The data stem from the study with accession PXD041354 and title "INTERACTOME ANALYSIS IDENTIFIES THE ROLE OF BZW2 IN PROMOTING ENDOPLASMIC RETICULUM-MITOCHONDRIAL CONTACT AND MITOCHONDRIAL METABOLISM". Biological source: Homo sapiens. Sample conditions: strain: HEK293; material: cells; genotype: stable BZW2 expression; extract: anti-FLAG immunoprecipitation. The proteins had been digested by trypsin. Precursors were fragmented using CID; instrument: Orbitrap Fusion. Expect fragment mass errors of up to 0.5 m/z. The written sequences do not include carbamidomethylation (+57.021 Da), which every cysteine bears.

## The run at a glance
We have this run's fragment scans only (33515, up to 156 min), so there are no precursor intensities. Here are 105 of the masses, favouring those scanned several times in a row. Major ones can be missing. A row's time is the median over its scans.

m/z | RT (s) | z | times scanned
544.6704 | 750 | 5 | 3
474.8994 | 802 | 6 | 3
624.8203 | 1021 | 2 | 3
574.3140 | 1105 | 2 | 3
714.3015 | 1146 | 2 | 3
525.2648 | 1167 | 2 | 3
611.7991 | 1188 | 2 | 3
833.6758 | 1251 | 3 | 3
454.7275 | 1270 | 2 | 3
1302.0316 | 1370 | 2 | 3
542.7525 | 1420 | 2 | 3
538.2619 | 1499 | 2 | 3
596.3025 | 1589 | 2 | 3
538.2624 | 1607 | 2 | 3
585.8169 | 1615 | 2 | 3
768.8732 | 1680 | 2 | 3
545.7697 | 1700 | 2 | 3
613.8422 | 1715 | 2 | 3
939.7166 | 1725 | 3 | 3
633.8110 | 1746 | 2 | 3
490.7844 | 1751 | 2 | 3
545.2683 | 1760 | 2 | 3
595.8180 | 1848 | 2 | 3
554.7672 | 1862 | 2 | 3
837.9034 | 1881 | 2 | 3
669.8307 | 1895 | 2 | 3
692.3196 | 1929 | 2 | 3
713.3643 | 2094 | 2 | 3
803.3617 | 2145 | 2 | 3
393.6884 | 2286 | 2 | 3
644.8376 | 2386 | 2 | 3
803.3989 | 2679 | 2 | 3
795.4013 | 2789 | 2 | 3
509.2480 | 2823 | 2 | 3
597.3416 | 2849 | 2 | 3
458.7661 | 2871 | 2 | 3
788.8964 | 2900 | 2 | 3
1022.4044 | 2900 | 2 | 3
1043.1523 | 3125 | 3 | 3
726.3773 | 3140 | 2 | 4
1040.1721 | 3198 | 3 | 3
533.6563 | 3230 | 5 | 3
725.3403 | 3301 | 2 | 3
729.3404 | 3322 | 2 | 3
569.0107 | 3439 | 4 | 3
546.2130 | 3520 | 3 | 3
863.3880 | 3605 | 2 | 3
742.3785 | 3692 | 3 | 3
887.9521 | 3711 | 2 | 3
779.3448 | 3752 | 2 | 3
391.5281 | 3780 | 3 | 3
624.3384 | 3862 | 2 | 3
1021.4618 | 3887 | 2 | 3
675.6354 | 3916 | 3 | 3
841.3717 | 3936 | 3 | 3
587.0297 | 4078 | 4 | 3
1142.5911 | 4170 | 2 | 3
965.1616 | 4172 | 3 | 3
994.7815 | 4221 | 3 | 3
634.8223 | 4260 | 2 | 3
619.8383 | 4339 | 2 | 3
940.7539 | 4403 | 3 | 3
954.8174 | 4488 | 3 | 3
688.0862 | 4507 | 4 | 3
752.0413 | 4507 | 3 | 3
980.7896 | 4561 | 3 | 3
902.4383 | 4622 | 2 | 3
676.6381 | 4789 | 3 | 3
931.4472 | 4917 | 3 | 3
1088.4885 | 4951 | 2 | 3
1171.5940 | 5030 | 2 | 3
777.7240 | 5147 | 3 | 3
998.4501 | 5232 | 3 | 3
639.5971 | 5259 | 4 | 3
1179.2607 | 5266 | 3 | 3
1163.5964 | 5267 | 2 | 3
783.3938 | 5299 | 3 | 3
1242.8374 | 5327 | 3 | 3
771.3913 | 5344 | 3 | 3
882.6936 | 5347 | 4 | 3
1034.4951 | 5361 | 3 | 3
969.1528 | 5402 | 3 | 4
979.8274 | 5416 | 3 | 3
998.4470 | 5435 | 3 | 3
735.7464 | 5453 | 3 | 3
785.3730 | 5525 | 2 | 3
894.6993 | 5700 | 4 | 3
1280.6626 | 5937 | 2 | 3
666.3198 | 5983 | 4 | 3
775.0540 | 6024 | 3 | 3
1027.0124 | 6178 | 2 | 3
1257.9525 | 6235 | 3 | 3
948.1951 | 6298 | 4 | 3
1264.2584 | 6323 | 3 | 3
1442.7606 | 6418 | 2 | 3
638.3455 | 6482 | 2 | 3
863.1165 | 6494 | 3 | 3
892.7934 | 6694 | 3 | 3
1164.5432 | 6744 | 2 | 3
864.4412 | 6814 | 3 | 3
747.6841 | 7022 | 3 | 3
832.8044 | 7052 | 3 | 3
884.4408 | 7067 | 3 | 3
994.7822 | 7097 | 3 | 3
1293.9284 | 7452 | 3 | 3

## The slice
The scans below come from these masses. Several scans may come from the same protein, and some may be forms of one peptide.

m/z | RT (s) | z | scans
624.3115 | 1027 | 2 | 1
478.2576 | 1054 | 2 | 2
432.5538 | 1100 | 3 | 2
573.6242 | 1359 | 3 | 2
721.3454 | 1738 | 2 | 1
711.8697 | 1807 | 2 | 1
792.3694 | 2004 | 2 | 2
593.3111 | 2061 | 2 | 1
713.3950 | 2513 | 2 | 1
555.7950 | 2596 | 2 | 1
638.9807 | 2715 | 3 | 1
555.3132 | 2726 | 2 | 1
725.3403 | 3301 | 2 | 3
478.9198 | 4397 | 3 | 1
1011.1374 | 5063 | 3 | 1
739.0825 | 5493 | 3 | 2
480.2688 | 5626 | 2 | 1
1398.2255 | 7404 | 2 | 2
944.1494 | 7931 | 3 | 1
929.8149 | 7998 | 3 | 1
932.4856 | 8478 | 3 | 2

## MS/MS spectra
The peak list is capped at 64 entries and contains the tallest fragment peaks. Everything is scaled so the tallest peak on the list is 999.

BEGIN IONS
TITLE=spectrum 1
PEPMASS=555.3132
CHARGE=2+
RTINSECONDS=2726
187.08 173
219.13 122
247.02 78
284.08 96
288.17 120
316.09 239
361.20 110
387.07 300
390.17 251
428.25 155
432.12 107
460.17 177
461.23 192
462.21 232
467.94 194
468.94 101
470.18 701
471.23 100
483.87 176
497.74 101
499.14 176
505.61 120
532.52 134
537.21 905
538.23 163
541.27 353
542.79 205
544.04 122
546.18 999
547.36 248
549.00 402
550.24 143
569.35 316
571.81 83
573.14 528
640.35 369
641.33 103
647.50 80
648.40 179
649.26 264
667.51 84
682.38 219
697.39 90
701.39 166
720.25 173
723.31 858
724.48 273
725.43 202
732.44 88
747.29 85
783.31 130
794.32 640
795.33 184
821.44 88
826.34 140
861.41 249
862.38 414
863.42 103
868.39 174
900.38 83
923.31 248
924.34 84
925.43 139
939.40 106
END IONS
Putative IDs:
- GLAGEIVGEVR[Label:13C(6)15N(4)] [confident]
Peak identities:
  284.08 y_2
  428.25 b_5
  470.18 y_4
  471.23 y_4 13C
  541.27 b_6
  546.18 precursor-H2O++
  569.35 y_5
  640.35 b_7
  641.33 b_7 13C
  682.38 y_6
  697.39 b_8
  826.34 b_9
  868.39 y_8
  925.43 b_10
  939.40 y_9

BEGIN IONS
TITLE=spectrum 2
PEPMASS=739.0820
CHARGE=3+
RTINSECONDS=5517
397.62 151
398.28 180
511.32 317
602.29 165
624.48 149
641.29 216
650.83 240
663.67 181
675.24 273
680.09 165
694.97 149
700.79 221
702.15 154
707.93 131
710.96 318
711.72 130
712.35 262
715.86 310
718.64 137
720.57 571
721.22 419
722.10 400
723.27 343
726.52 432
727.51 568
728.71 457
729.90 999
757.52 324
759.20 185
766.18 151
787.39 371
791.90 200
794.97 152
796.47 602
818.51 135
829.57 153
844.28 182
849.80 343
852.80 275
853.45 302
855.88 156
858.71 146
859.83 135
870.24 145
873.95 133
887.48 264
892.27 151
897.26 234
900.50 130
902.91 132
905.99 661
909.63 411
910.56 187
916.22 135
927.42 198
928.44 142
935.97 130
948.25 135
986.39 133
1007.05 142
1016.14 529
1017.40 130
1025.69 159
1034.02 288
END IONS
Putative IDs:
- QVTITGSAASISLAQYLINVR[Label:13C(6)15N(4)] [probable]
Peak identities:
  398.28 y_3
  511.32 y_4
  624.48 y_5
  650.83 b_14++ or y_11++
  729.90 y_13++
  787.39 y_6
  796.47 b_16++
  829.57 b_9
  853.45 b_17++
  887.48 y_17++
  909.63 b_18++
  1016.14 b_20++

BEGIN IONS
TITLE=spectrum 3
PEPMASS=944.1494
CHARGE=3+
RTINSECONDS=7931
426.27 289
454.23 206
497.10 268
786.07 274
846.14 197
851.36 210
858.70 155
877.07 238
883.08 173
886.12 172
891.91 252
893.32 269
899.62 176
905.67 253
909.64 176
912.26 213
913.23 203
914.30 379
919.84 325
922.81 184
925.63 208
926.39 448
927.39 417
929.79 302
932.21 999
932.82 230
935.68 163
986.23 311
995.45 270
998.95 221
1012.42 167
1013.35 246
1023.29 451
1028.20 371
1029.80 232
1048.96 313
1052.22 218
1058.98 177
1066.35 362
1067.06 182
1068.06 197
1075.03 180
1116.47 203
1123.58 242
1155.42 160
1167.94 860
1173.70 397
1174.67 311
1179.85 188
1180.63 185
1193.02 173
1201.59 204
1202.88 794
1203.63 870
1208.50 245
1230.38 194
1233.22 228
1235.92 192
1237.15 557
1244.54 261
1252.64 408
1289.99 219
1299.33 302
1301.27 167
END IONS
Putative IDs:
- [Carbamyl]-GILVASDSGAVELWELDENETLIVSK [possible]
Peak identities:
  426.27 b_4
  497.10 b_5
  786.07 b_15++ or b_8
  909.64 y_15++
  914.30 b_10
  995.45 b_11-H2O
  1012.42 b_19-H2O++
  1013.35 b_11
  1023.29 y_18++
  1066.35 y_19++
  1167.94 y_21++
  1193.02 b_22++
  1202.88 y_22++
  1252.64 y_23++
  1299.33 b_24++

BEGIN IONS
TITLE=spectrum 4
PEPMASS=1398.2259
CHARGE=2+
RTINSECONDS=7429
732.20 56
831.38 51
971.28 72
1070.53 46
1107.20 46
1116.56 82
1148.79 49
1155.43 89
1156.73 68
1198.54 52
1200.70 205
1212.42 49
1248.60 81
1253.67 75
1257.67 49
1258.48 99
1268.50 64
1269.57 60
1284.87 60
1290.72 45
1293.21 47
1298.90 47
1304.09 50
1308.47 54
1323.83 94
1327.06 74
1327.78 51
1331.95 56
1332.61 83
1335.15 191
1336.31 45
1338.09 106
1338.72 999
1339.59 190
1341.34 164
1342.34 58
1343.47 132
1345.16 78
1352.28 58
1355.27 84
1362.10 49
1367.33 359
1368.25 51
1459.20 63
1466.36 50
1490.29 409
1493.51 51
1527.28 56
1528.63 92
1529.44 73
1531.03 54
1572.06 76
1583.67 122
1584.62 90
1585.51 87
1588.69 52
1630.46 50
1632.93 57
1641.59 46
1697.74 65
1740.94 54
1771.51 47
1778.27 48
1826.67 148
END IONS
Putative IDs:
- GILVASDSGAVELWELDENETLIVSK[Label:13C(6)15N(2)] [unlikely]
Peak identities:
  1070.53 y_19++
  1155.43 y_10
  1268.50 y_11
  1269.57 y_11 13C
  1583.67 y_13
  1584.62 y_13 13C

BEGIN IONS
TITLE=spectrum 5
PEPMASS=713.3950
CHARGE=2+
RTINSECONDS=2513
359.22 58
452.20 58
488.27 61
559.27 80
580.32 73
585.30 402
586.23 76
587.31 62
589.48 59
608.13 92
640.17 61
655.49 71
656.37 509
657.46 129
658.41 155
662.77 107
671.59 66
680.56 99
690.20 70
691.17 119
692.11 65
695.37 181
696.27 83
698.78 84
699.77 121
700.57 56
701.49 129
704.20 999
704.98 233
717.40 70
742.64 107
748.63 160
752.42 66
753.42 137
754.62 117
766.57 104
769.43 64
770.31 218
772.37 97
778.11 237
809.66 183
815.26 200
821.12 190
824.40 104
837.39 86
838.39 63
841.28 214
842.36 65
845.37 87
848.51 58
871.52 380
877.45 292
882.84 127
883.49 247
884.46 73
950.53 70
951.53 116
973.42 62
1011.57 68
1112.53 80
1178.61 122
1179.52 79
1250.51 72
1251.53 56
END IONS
Putative IDs:
- LAETQNIAPSFVK[Label:13C(6)15N(2)] [confident]
Peak identities:
  488.27 y_4
  585.30 y_5
  586.23 y_5 13C
  640.17 b_6-NH3
  656.37 y_6
  657.46 y_6 13C
  704.20 precursor-H2O++
  753.42 b_7-NH3
  769.43 y_7
  770.31 b_7
  824.40 b_8-NH3
  841.28 b_8
  842.36 b_8 13C
  883.49 y_8
  884.46 y_8 13C
  1011.57 y_9
  1112.53 y_10

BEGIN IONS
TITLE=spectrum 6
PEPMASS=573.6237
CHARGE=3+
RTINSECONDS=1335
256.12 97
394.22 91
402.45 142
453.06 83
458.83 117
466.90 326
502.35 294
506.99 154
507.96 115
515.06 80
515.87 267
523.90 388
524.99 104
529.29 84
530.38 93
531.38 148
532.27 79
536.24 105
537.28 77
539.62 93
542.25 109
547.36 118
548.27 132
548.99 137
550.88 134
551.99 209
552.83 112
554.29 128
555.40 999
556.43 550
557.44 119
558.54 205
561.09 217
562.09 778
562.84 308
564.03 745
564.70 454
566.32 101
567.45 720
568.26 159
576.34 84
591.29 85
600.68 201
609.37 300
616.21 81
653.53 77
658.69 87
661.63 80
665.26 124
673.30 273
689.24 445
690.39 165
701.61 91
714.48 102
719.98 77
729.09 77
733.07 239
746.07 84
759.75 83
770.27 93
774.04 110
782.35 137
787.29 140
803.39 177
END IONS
Putative IDs:
- VHPEIINENGNPSYK[Label:13C(6)15N(2)] [confident]
Peak identities:
  394.22 y_7++
  402.45 b_7++
  458.83 y_8++
  466.90 b_8++
  502.35 y_4
  515.87 y_9++
  523.90 b_9++
  576.34 b_5
  609.37 b_11++
  616.21 y_5
  673.30 y_6
  689.24 b_6
  690.39 b_6 13C
  701.61 b_13++
  787.29 y_7
  803.39 b_7

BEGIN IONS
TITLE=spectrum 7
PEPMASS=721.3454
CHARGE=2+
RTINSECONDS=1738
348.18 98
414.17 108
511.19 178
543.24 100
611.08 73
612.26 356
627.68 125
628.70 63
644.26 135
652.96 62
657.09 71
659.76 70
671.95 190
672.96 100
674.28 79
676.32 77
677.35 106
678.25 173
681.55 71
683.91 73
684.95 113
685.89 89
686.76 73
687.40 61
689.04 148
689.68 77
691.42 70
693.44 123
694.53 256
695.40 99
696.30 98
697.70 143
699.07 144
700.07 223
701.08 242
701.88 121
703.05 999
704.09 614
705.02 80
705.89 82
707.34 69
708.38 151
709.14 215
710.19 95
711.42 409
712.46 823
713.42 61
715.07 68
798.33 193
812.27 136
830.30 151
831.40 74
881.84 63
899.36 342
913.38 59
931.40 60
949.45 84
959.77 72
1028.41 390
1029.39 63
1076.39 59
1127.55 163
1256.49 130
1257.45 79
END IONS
Putative IDs:
- GQEVETSVTYYR[Label:13C(6)15N(4)] [confident]
Peak identities:
  348.18 y_2
  414.17 b_4
  511.19 y_3
  543.24 b_5
  612.26 y_4
  644.26 b_6
  683.91 y_11-H2O++
  711.42 y_5
  712.46 precursor-H2O++
  798.33 y_6
  812.27 b_8-H2O
  830.30 b_8
  831.40 b_8 13C
  899.36 y_7
  913.38 b_9-H2O
  931.40 b_9
  1028.41 y_8
  1029.39 y_8 13C
  1076.39 b_10-H2O
  1127.55 y_9
  1256.49 y_10

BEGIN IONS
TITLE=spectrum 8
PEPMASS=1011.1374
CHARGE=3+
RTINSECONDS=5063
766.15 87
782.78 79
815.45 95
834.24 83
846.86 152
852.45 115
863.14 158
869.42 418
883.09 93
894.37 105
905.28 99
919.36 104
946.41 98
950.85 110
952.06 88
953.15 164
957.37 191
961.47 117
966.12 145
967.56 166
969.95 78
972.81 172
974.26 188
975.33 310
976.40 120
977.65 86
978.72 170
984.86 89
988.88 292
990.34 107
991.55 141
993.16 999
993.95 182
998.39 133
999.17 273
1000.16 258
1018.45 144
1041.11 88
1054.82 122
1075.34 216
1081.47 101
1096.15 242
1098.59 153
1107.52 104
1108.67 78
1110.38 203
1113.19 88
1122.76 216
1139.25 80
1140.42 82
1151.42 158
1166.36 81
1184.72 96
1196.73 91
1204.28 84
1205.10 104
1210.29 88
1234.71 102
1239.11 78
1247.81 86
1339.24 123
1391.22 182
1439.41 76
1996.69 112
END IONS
Putative IDs:
- FAESTEISELSHNFVMVNLEDEEEPK[Label:13C(6)15N(2)] [likely]
Peak identities:
  846.86 b_15++
  919.36 y_15++
  961.47 b_17++
  1018.45 b_18++
  1075.34 b_19++ or y_18-H2O++
  1107.52 b_10
  1108.67 b_10 13C
  1110.38 y_9
  1439.41 b_25++

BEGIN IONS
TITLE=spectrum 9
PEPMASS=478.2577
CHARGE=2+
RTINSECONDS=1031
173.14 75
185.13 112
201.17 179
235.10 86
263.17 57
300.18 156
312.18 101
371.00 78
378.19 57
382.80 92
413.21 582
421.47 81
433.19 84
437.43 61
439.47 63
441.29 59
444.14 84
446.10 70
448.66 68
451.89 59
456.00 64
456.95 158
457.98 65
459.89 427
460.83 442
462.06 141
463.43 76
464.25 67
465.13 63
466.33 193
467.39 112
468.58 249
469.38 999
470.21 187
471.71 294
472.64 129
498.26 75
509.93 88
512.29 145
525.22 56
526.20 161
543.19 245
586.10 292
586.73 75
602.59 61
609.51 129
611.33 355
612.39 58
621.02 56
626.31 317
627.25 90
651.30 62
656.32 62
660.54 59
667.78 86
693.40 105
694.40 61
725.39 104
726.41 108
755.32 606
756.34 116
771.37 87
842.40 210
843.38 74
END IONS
Putative IDs:
- LSENVIDR[Label:13C(6)15N(4)] [confident]
Peak identities:
  173.14 a_2
  185.13 y_1
  201.17 b_2
  300.18 y_2
  312.18 b_3-H2O
  378.19 y_6++
  413.21 y_3
  444.14 b_4
  469.38 precursor-H2O++
  512.29 y_4
  525.22 b_5-H2O
  526.20 b_5-NH3
  543.19 b_5
  626.31 y_5
  627.25 y_5 13C
  656.32 b_6
  755.32 y_6
  756.34 y_6 13C
  771.37 b_7
  842.40 y_7
  843.38 y_7 13C

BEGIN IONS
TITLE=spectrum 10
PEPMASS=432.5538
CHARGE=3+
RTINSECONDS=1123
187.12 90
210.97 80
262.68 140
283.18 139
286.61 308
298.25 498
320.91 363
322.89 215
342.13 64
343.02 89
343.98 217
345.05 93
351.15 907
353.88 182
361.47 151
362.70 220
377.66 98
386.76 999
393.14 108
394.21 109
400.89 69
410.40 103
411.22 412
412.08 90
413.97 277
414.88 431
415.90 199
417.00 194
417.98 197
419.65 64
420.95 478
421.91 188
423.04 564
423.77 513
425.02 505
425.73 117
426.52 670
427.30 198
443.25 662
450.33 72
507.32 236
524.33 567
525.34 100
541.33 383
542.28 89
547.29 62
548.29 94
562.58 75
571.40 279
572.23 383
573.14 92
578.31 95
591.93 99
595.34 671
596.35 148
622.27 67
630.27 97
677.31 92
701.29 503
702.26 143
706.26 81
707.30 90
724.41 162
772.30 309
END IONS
Putative IDs:
- HSEAFEALQQK[Label:13C(6)15N(2)] [confident]
Peak identities:
  262.68 y_4++
  283.18 y_2
  286.61 b_5++
  298.25 y_5++
  342.13 b_6-H2O++
  351.15 b_6++
  362.70 y_6++
  377.66 b_7-H2O++
  386.76 b_7++
  394.21 y_3-NH3
  411.22 y_3
  412.08 y_3 13C
  426.52 precursor-H2O+++
  443.25 b_8++
  507.32 b_9++ or y_4-NH3
  524.33 y_4
  525.34 y_4 13C
  572.23 b_5
  573.14 b_5 13C
  578.31 y_5-NH3
  595.34 y_5
  596.35 y_5 13C
  701.29 b_6
  702.26 b_6 13C
  724.41 y_6
  772.30 b_7

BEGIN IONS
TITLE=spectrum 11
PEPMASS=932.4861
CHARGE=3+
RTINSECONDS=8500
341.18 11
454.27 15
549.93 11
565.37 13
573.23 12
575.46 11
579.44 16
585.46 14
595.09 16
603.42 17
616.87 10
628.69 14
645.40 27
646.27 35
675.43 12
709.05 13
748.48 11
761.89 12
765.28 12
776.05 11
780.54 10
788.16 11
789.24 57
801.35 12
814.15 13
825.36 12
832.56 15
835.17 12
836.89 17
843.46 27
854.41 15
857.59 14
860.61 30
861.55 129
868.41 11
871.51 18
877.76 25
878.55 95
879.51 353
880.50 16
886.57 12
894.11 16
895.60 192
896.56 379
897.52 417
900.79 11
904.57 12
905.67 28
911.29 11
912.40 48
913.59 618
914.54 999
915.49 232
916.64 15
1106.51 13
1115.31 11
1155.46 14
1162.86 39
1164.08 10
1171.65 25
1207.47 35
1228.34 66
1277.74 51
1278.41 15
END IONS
Putative IDs:
- GILVASDSGAVELWELDENETLIVSK[Label:13C(6)15N(2)] [probable]
Peak identities:
  843.46 a_10
  878.55 b_17++
  913.59 y_15++
  1207.47 y_22++
  1228.34 b_23++
  1277.74 b_24++

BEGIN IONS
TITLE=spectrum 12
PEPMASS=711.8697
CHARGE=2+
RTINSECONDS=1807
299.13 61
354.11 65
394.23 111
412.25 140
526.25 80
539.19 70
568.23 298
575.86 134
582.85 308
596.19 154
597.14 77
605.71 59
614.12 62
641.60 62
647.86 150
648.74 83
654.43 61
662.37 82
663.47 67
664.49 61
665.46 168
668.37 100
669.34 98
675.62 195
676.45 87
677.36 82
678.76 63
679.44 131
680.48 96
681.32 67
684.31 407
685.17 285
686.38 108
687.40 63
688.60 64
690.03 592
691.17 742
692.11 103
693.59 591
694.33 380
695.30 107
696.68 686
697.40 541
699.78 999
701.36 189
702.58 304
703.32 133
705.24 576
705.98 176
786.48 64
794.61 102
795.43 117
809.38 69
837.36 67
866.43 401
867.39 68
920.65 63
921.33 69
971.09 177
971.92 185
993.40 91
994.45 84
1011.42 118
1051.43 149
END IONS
Putative IDs:
- EELGQGLQGVEQK[Label:13C(6)15N(2)] [confident]
Peak identities:
  354.11 b_3-H2O
  394.23 y_3-H2O
  412.25 y_3
  526.25 y_10++
  539.19 b_5-H2O
  568.23 y_5
  582.85 y_11++
  596.19 b_6-H2O
  614.12 b_6
  696.68 y_6
  702.58 precursor-H2O++
  809.38 y_7
  837.36 b_8-H2O
  866.43 y_8
  867.39 y_8 13C
  993.40 b_10-H2O
  1011.42 b_10
  1051.43 y_10

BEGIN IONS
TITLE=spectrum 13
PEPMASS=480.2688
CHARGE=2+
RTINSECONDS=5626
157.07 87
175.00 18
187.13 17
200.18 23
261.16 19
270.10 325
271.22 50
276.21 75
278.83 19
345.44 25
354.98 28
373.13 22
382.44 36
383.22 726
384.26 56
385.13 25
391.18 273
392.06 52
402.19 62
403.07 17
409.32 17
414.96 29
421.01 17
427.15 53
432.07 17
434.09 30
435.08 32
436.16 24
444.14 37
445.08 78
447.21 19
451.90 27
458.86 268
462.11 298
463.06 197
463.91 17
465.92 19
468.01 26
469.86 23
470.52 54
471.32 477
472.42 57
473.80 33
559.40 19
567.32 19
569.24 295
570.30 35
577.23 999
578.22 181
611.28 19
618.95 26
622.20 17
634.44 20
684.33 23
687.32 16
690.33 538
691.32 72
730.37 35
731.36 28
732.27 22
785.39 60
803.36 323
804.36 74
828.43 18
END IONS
Putative IDs:
- [Carbamyl]-ILLWDTR [probable]
Peak identities:
  157.07 b_1
  270.10 b_2
  276.21 y_2
  373.13 y_3-H2O
  383.22 b_3
  384.26 b_3 13C
  391.18 y_3
  392.06 y_3 13C
  402.19 y_6++
  471.32 precursor-H2O++
  569.24 b_4
  570.30 b_4 13C
  577.23 y_4
  578.22 y_4 13C
  684.33 b_5
  690.33 y_5
  691.32 y_5 13C
  803.36 y_6
  804.36 y_6 13C

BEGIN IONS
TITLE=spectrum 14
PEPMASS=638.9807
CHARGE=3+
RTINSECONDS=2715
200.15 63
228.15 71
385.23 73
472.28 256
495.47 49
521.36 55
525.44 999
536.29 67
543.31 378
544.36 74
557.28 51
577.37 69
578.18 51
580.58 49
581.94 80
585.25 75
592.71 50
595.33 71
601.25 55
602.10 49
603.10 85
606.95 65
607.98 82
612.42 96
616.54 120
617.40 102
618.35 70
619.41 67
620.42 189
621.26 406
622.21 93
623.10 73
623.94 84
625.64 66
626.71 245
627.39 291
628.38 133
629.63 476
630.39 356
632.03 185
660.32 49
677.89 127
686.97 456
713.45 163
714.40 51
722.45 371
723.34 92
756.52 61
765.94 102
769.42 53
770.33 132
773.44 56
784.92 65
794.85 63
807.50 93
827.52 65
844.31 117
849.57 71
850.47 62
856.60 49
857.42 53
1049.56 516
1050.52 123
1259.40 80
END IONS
Putative IDs:
- LEGLGSSEADQDGLASTVR[Label:13C(6)15N(4)] [confident]
Peak identities:
  385.23 y_3
  472.28 y_4
  536.29 y_10++
  543.31 y_5
  557.28 b_6
  621.26 b_13-H2O++
  627.39 y_12-H2O++ or b_7-NH3
  677.89 b_14-H2O++
  686.97 b_14++
  713.45 y_7
  714.40 y_7 13C
  722.45 b_15++
  765.94 b_16++
  773.44 b_8
  807.50 b_17-H2O++
  844.31 b_9
  1259.40 b_13

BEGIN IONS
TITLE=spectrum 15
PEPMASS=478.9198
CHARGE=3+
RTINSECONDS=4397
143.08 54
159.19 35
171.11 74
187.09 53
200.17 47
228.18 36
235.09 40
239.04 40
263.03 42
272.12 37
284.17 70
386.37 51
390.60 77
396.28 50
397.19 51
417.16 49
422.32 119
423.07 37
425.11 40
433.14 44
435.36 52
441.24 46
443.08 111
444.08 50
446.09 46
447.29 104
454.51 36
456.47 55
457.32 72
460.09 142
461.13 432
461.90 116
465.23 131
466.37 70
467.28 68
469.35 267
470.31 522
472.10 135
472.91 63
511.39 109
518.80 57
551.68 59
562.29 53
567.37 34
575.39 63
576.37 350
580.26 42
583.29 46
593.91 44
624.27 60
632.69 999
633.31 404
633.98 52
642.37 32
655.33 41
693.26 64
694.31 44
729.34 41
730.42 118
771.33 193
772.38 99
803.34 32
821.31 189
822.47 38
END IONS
Putative IDs:
- GLLDDLR[Label:13C(6)15N(4)]NDLDR[Label:13C(6)15N(4)] [confident]
Peak identities:
  171.11 b_2
  284.17 b_3
  422.32 y_10+++
  460.09 y_11+++
  461.13 y_7++
  518.80 y_8++
  576.37 y_9++
  632.69 y_10++
  642.37 y_5

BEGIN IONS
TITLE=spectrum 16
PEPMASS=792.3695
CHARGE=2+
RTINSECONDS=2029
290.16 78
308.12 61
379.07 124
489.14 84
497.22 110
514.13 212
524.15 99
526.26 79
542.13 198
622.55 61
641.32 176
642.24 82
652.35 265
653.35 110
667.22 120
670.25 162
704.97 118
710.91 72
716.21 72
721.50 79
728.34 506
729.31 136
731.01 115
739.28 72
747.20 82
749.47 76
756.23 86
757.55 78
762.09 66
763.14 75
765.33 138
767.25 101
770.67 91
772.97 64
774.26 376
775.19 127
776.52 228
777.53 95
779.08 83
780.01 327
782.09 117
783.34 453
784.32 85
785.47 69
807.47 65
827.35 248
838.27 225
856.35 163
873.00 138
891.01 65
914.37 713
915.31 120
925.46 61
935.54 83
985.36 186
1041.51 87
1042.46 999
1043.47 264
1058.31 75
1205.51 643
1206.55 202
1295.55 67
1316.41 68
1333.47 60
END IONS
Putative IDs:
- YSGAYGASVSDEELK[Label:13C(6)15N(2)] [confident]
Peak identities:
  290.16 b_3-H2O
  308.12 b_3
  379.07 b_4
  514.13 a_5
  524.15 b_5-H2O
  526.26 y_4
  542.13 b_5
  641.32 y_5
  642.24 y_5 13C
  667.22 y_13++
  670.25 b_7
  710.91 y_14++
  728.34 y_6
  729.31 y_6 13C
  739.28 b_8-H2O
  783.34 precursor-H2O++
  827.35 y_7
  838.27 b_9-H2O
  856.35 b_9
  914.37 y_8
  915.31 y_8 13C
  925.46 b_10-H2O
  985.36 y_9
  1042.46 y_10
  1043.47 y_10 13C
  1058.31 b_11
  1205.51 y_11
  1206.55 y_11 13C
  1316.41 b_13
  1333.47 y_13

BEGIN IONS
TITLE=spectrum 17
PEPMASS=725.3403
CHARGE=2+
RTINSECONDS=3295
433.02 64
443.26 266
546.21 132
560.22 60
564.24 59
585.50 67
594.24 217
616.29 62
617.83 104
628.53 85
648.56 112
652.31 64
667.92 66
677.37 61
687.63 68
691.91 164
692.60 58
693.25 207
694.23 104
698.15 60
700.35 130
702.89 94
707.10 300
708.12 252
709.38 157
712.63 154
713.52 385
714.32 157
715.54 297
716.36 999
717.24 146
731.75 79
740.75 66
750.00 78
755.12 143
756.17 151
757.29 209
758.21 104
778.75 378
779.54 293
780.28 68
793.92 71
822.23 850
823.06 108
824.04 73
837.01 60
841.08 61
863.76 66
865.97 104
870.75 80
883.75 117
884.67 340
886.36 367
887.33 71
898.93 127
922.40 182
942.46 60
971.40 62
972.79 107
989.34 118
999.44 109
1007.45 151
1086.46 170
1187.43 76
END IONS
Putative IDs:
- DFTSLENTVEER[Label:13C(6)15N(4)] [confident]
Peak identities:
  433.02 b_4-H2O
  443.26 y_3
  546.21 b_5-H2O
  564.24 b_5
  594.24 y_10++
  667.92 y_11++
  693.25 b_6
  694.23 b_6 13C
  716.36 precursor-H2O++
  757.29 y_6
  758.21 y_6 13C
  886.36 y_7
  887.33 y_7 13C
  989.34 b_9-H2O
  999.44 y_8
  1007.45 b_9
  1086.46 y_9
  1187.43 y_10

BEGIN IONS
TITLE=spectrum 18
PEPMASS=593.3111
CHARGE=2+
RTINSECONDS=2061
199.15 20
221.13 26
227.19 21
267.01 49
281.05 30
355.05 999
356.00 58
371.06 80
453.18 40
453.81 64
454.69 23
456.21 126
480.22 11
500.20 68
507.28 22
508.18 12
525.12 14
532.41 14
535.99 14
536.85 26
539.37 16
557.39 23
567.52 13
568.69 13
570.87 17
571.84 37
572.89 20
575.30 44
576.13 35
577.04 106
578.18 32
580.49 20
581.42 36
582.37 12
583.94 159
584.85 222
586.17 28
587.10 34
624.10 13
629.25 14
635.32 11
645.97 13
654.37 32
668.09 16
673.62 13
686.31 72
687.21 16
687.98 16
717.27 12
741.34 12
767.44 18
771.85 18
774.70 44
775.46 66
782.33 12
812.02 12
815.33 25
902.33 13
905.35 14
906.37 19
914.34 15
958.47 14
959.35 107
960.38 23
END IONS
Putative IDs:
- ILGSEGEPAFR[Label:13C(6)15N(4)] [confident]
Peak identities:
  227.19 b_2
  371.06 b_4
  536.85 y_10++
  583.94 precursor-H2O++
  815.33 y_7
  959.35 y_9
  960.38 y_9 13C

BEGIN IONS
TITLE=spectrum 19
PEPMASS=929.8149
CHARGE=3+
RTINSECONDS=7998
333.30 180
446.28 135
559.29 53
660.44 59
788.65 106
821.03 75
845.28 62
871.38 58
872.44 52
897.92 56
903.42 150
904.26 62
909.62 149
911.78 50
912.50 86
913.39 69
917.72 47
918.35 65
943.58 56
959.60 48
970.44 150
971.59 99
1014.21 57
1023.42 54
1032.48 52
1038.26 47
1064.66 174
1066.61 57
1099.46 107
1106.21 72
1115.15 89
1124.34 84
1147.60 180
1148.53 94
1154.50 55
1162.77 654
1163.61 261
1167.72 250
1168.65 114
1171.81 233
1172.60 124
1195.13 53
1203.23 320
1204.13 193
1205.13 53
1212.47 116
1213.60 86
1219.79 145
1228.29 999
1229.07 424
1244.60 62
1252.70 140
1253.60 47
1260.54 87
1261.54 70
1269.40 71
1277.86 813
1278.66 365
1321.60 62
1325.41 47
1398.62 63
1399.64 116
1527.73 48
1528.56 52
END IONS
Compared with scan 11, the neutral mass is about 8.01 Da lighter. Recurring here: scan 11's b_23++ and b_24++. Shifted by that mass, divided by the ion's charge: that scan's y_15++ to 909.62, y_22++ to 1203.23.
Putative IDs:
- GILVASDSGAVELWELDENETLIVSK [confident]
Peak identities:
  333.30 y_3
  446.28 y_4
  559.29 y_5
  660.44 y_6
  788.65 y_13++
  821.03 b_16++
  871.38 b_10
  903.42 y_8
  904.26 y_8 13C
  909.62 y_15++
  970.44 b_11
  971.59 b_11 13C
  1032.48 y_9
  1064.66 b_20++
  1066.61 y_19++
  1099.46 b_12
  1115.15 b_21++ or y_20-H2O++
  1124.34 y_20++
  1147.60 y_10
  1148.53 y_10 13C
  1162.77 b_22-H2O++
  1167.72 y_21++
  1171.81 b_22++
  1203.23 y_22++
  1212.47 b_13
  1213.60 b_13 13C
  1228.29 b_23++
  1252.70 y_23++
  1260.54 y_11
  1261.54 y_11 13C
  1277.86 b_24++
  1398.62 b_14
  1527.73 b_15
  1528.56 b_15 13C

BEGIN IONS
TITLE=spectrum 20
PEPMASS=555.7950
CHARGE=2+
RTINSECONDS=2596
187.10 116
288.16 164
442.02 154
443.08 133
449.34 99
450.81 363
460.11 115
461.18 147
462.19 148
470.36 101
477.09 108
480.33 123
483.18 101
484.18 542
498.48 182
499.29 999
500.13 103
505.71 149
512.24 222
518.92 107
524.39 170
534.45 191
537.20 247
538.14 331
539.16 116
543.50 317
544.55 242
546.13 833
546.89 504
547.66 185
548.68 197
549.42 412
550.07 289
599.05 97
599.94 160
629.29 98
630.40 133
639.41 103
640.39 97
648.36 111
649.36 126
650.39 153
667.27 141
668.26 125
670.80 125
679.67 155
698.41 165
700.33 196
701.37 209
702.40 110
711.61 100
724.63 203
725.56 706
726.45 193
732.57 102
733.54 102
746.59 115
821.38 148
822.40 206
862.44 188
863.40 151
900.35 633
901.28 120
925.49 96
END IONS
Putative IDs: unassigned

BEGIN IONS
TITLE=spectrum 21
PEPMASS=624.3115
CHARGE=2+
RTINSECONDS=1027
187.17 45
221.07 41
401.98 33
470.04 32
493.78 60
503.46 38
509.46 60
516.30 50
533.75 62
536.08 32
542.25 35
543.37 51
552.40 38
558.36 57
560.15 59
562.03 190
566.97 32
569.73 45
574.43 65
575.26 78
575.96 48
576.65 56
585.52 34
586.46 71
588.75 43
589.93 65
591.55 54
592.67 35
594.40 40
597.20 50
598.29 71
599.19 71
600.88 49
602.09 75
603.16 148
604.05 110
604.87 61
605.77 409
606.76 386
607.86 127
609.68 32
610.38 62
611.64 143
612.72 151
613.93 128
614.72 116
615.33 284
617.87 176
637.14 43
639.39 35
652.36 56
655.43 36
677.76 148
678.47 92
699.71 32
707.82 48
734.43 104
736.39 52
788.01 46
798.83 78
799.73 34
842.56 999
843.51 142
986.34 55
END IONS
Putative IDs:
- [Carbamyl]-GDCALKDARAK [unlikely]
Peak identities:
  615.33 precursor-H2O++

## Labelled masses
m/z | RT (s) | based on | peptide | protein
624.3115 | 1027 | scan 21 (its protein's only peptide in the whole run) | [Carbamyl]-GDCALKDARAK (only a guess) | KRT72 (or a close relative), a contaminant, if the peptide is right (rests on one peptide)
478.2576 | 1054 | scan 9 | LSENVIDR[Label:13C(6)15N(4)] | CHCHD3
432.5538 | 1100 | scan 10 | HSEAFEALQQK[Label:13C(6)15N(2)] | CKAP4
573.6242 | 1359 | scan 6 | VHPEIINENGNPSYK[Label:13C(6)15N(2)] | TXNDC12
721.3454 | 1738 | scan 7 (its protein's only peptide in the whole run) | GQEVETSVTYYR[Label:13C(6)15N(4)] | CYB5B (rests on one peptide)
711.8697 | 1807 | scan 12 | EELGQGLQGVEQK[Label:13C(6)15N(2)] | CKAP4
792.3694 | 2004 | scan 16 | YSGAYGASVSDEELK[Label:13C(6)15N(2)] | CHCHD3
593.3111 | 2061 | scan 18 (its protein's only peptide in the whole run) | ILGSEGEPAFR[Label:13C(6)15N(4)] | GPX8 (rests on one peptide)
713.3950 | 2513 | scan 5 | LAETQNIAPSFVK[Label:13C(6)15N(2)] | YME1L1
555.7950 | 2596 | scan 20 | unlabelled | -
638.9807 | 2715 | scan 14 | LEGLGSSEADQDGLASTVR[Label:13C(6)15N(4)] | CKAP4
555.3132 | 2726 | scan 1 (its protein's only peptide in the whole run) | GLAGEIVGEVR[Label:13C(6)15N(4)] | RMDN3 (rests on one peptide)
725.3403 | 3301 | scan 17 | DFTSLENTVEER[Label:13C(6)15N(4)] | CKAP4
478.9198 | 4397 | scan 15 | GLLDDLR[Label:13C(6)15N(4)]NDLDR[Label:13C(6)15N(4)] | CKAP4
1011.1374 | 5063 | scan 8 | FAESTEISELSHNFVMVNLEDEEEPK[Label:13C(6)15N(2)] (uncertain) | TXNDC12, if the peptide is right
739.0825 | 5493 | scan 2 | QVTITGSAASISLAQYLINVR[Label:13C(6)15N(4)] | PCBP2
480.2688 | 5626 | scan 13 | [Carbamyl]-ILLWDTR | WDR77 (or a close relative)
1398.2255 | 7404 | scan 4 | GILVASDSGAVELWELDENETLIVSK[Label:13C(6)15N(2)] (only a guess) | WDR77, if the peptide is right
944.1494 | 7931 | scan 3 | [Carbamyl]-GILVASDSGAVELWELDENETLIVSK (only a guess) | WDR77, if the peptide is right
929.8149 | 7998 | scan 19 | GILVASDSGAVELWELDENETLIVSK | WDR77
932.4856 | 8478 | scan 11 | GILVASDSGAVELWELDENETLIVSK[Label:13C(6)15N(2)] | WDR77

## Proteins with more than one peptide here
- Scans 9 and 16: 2 peptides of MICOS complex subunit MIC19 (CHCHD3, Q9NX63). These scans cover residues 28-35 and 49-63 of its 227 residues.
- Scans 10, 12, 14, 15 and 17: 5 peptides of Cytoskeleton-associated protein 4 (CKAP4, Q07065). These scans cover residues 149-161, 229-240, 395-405, 455-473 and 579-590 of its 602 residues.
- Scans 11, 13 and 19: 2 peptides of Methylosome protein WDR77 (WDR77, Q9BQA1). These scans cover residues 93-118 and 192-198 of its 342 residues. 1 of the peptides could also come from a close relative. Scans 3 and 4 may belong here too.